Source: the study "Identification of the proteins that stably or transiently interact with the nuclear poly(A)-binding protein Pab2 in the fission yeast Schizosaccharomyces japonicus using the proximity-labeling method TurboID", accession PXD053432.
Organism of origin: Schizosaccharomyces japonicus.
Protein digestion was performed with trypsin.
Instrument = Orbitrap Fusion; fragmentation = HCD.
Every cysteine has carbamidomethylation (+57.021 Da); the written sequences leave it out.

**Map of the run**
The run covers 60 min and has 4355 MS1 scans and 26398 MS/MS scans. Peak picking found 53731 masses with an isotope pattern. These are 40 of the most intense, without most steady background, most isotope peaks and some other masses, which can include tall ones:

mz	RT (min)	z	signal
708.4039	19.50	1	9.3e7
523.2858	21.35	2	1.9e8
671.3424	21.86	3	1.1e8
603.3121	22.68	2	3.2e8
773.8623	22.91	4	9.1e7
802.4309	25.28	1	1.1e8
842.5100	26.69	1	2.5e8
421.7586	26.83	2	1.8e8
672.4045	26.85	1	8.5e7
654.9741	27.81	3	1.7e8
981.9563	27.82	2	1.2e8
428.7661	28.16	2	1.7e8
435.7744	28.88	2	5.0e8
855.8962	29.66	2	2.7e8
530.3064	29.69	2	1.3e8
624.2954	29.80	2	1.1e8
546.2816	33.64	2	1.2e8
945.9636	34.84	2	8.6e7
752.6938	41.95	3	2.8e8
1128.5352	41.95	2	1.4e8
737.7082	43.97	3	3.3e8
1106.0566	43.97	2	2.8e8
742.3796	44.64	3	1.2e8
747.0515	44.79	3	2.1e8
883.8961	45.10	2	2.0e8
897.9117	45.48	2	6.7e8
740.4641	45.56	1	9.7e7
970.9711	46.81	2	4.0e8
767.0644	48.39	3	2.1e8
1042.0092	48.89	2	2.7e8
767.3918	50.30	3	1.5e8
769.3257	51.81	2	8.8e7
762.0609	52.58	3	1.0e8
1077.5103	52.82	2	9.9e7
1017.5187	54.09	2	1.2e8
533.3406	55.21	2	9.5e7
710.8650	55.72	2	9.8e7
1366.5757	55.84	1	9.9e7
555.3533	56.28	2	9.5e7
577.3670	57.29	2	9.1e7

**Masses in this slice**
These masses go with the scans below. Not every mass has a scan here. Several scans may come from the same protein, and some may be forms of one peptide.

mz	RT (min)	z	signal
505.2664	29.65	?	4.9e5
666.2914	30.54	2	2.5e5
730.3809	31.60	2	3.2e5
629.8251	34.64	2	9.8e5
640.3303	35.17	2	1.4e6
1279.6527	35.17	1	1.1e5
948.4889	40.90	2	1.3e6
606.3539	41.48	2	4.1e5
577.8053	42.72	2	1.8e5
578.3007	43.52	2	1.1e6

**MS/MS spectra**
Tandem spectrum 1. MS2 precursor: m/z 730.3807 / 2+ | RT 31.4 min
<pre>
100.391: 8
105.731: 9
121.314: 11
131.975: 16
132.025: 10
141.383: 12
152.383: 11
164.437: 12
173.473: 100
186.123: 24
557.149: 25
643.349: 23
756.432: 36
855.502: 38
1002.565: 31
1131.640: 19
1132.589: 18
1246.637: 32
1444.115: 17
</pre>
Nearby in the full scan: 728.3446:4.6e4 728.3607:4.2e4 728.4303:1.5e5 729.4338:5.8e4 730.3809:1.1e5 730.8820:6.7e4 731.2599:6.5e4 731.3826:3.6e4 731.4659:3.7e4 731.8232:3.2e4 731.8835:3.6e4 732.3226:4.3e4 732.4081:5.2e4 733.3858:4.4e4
What it could be:
  NVDEFVINRPEK	0.90
Fragment annotation:
ion	m/z
a2+	186.12
y5+	643.35
y6+	756.43
y7+	855.50
y8+	1002.57
y10+	1246.64

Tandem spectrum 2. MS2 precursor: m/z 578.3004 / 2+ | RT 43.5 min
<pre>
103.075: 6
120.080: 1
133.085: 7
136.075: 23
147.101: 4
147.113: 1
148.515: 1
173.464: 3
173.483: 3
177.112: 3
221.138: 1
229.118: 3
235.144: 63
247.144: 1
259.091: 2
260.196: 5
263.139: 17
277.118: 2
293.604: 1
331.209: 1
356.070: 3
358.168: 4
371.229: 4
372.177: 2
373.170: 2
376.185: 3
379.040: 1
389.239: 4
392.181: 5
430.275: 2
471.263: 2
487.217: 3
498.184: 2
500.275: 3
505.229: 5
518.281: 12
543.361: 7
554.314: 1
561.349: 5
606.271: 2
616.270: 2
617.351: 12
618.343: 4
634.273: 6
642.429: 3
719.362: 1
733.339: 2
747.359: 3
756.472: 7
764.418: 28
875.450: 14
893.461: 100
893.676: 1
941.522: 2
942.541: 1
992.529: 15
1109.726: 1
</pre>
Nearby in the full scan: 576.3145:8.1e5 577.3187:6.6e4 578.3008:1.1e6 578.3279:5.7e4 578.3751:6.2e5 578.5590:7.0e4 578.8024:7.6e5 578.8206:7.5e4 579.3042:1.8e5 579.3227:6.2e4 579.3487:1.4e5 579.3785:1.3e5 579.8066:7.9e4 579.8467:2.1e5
What it could be:
  YVEFVEELK	0.99
Fragment annotation:
ion	m/z
imm. F	120.08
imm. Y	136.08
y1+	147.11
int(VE)	229.12
a2+	235.14
int(FV)	247.14
int(EE)	259.09
y2+	260.20
b2+	263.14
int(EF)	277.12
y3-H2O+	371.23
int(EEL)	372.18
int(VEF)	376.19
y3+	389.24
b3+	392.18
y4-H2O+	500.28
int(EFVE)	505.23
y4+	518.28
y5+	617.35
y6+	764.42
y7-H2O+	875.45
y7+	893.46
y8+	992.53

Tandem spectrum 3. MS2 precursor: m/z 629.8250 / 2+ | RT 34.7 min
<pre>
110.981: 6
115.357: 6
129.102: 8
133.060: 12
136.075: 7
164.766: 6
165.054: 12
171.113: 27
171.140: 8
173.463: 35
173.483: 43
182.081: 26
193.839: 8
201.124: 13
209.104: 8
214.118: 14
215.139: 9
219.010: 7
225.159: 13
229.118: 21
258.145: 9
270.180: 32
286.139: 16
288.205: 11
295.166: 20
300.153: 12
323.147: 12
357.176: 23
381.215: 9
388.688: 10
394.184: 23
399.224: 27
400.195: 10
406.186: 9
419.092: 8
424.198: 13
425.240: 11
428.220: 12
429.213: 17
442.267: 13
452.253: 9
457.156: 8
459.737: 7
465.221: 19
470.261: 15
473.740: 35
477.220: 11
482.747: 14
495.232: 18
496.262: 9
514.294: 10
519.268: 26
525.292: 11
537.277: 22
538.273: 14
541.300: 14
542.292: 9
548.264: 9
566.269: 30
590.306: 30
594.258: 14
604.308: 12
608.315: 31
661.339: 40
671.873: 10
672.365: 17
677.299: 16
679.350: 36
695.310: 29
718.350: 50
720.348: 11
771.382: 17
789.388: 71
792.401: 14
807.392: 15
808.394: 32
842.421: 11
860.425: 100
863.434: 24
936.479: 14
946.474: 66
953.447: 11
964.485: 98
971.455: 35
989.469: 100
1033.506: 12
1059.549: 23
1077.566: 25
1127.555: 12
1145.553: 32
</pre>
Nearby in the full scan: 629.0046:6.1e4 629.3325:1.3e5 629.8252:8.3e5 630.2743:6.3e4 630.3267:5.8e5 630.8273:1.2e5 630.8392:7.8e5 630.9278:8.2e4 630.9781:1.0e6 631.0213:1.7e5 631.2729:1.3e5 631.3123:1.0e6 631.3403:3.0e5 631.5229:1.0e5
What it could be: no confident match

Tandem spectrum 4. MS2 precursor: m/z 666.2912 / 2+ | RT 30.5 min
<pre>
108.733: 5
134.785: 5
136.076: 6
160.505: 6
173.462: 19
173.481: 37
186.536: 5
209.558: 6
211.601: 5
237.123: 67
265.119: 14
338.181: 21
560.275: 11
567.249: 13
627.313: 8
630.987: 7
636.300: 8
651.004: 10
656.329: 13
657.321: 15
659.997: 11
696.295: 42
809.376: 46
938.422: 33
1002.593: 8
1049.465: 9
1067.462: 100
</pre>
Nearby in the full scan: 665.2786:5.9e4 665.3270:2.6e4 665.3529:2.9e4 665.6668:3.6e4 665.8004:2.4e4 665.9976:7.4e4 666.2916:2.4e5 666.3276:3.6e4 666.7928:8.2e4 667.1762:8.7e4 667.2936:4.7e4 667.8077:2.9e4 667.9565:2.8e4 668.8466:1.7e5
What it could be:
  TYEELENDYR	0.99
Fragment annotation:
ion	m/z
imm. Y	136.08
a2+	237.12
b2+	265.12
y2+	338.18
y4+	567.25
y5+	696.30
y6+	809.38
y7+	938.42
y8-H2O+	1049.47
y8+	1067.46

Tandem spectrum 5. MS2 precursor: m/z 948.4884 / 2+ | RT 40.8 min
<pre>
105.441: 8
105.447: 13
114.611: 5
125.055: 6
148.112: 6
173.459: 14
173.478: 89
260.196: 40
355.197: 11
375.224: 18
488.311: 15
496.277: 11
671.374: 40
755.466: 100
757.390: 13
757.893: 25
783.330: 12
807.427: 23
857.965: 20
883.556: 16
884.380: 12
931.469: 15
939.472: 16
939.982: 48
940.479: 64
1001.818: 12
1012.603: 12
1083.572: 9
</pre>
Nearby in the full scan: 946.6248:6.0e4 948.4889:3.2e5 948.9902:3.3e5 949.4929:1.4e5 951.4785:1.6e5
What it could be:
  (-17.03)-QATVGDNNTEKPGLLDLK	0.99
Fragment annotation:
ion	m/z
y2+	260.20
int(EKP)	355.20
y3+	375.22
y4+	488.31
int(PGLLD)	496.28
y12++	671.37
y7+	755.47
y14++	757.39
b8+	783.33
y8+	883.56
b9+	884.38
parent-H2O++	939.47
parent-NH3++	939.98
parent-NH3++ isotope	940.48
y9+	1012.60

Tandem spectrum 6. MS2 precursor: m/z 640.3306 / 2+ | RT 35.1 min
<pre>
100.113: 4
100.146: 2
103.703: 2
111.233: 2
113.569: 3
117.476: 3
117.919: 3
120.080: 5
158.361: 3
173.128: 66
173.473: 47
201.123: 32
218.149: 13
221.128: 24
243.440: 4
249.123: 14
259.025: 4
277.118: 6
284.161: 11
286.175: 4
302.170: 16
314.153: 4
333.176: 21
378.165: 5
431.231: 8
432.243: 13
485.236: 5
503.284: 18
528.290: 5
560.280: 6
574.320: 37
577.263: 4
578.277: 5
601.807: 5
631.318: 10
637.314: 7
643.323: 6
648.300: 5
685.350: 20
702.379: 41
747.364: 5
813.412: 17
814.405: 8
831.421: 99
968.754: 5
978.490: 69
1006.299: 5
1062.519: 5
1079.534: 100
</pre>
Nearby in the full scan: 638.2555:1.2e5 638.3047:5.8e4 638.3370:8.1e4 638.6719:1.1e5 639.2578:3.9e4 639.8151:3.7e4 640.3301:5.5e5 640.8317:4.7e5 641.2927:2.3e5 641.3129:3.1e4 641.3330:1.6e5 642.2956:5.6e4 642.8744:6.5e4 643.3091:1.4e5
What it could be:
  SITFEQAAVDAK	0.99
Fragment annotation:
ion	m/z
imm. F	120.08
a2+	173.13
b2+	201.12
y2+	218.15
int(TF-CO)	221.13
int(TF)	249.12
int(FE)	277.12
b3-H2O+	284.16
b3+	302.17
y3+	333.18
int(TFE)	378.17
b4-H2O+	431.23
y4+	432.24
y5+	503.28
y6+	574.32
b5+	578.28
parent-H2O++	631.32
y7-NH3+	685.35
y7+	702.38
y8-H2O+	813.41
y8+	831.42
y9+	978.49
b10+	1062.52
y10+	1079.53

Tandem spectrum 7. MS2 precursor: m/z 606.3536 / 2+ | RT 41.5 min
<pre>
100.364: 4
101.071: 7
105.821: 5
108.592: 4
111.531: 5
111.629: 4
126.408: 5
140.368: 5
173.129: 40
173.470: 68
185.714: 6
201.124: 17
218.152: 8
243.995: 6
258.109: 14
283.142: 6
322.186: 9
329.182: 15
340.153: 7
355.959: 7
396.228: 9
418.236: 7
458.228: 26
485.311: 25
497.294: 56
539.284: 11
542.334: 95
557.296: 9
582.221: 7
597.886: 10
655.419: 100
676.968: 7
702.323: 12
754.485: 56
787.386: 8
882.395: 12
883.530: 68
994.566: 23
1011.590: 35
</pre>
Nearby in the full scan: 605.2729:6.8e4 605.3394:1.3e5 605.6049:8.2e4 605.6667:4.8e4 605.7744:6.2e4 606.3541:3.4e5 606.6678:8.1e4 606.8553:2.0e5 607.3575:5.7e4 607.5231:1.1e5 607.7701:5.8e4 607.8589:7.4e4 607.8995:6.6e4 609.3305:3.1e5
What it could be:
  SLQEVLGGPALK	0.99
Fragment annotation:
ion	m/z
imm. Q	101.07
a2+	173.13
b2+	201.12
int(QE)	258.11
int(GGPA)	283.14
b3+	329.18
b4+	458.23
y5+	485.31
y10-H2O++	497.29
b5-H2O+	539.28
y6+	542.33
b5+	557.30
y7+	655.42
y8+	754.49
y9+	883.53
y10-NH3+	994.57
y10+	1011.59

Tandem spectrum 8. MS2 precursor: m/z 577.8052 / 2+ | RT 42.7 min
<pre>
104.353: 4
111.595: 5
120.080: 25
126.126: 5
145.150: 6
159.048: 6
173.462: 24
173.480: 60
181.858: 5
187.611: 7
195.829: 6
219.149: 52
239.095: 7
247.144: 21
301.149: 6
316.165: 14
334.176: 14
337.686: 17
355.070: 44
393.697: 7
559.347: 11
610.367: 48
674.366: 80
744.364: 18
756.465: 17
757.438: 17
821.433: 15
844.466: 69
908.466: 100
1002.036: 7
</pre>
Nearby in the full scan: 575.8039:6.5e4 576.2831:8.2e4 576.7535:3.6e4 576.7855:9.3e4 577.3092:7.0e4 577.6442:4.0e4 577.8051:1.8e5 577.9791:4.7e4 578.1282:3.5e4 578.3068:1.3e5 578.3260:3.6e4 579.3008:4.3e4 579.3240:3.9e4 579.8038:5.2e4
What it could be:
  FVSFPAM(+15.99)ALR	0.90
Fragment annotation:
ion	m/z
imm. F	120.08
a2+	219.15
b2+	247.14
b3-H2O+	316.17
b3+	334.18
y6++	337.69
y6-CH4SO+	610.37
y6+	674.37
y7-CH4SO+	757.44
y7+	821.43
y8-CH4SO+	844.47
y8+	908.47

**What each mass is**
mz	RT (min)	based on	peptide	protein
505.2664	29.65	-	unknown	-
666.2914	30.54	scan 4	TYEELENDYR	yrs1
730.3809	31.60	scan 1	NVDEFVINRPEK	yrs1
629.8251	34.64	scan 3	unknown	-
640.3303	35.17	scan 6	SITFEQAAVDAK	acb1
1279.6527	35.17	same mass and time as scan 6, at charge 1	SITFEQAAVDAK	acb1
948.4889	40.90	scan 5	(-17.03)-QATVGDNNTEKPGLLDLK	acb1
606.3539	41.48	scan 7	SLQEVLGGPALK	yrs1
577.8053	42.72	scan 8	FVSFPAM(+15.99)ALR	yrs1
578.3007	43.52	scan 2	YVEFVEELK	acb1

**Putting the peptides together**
- Scans 1, 4, 7 and 8: 4 peptides of Tyrosine--tRNA ligase (yrs1, B6JV41). These scans cover residues 15-26, 265-286 and 295-304 of its 399 residues.
- Scans 2, 5 and 6: 3 peptides of Acyl-coenzyme A binding protein (acb1, B6JXZ8). These scans cover residues 52-63, 83-100 and 123-131 of its 137 residues.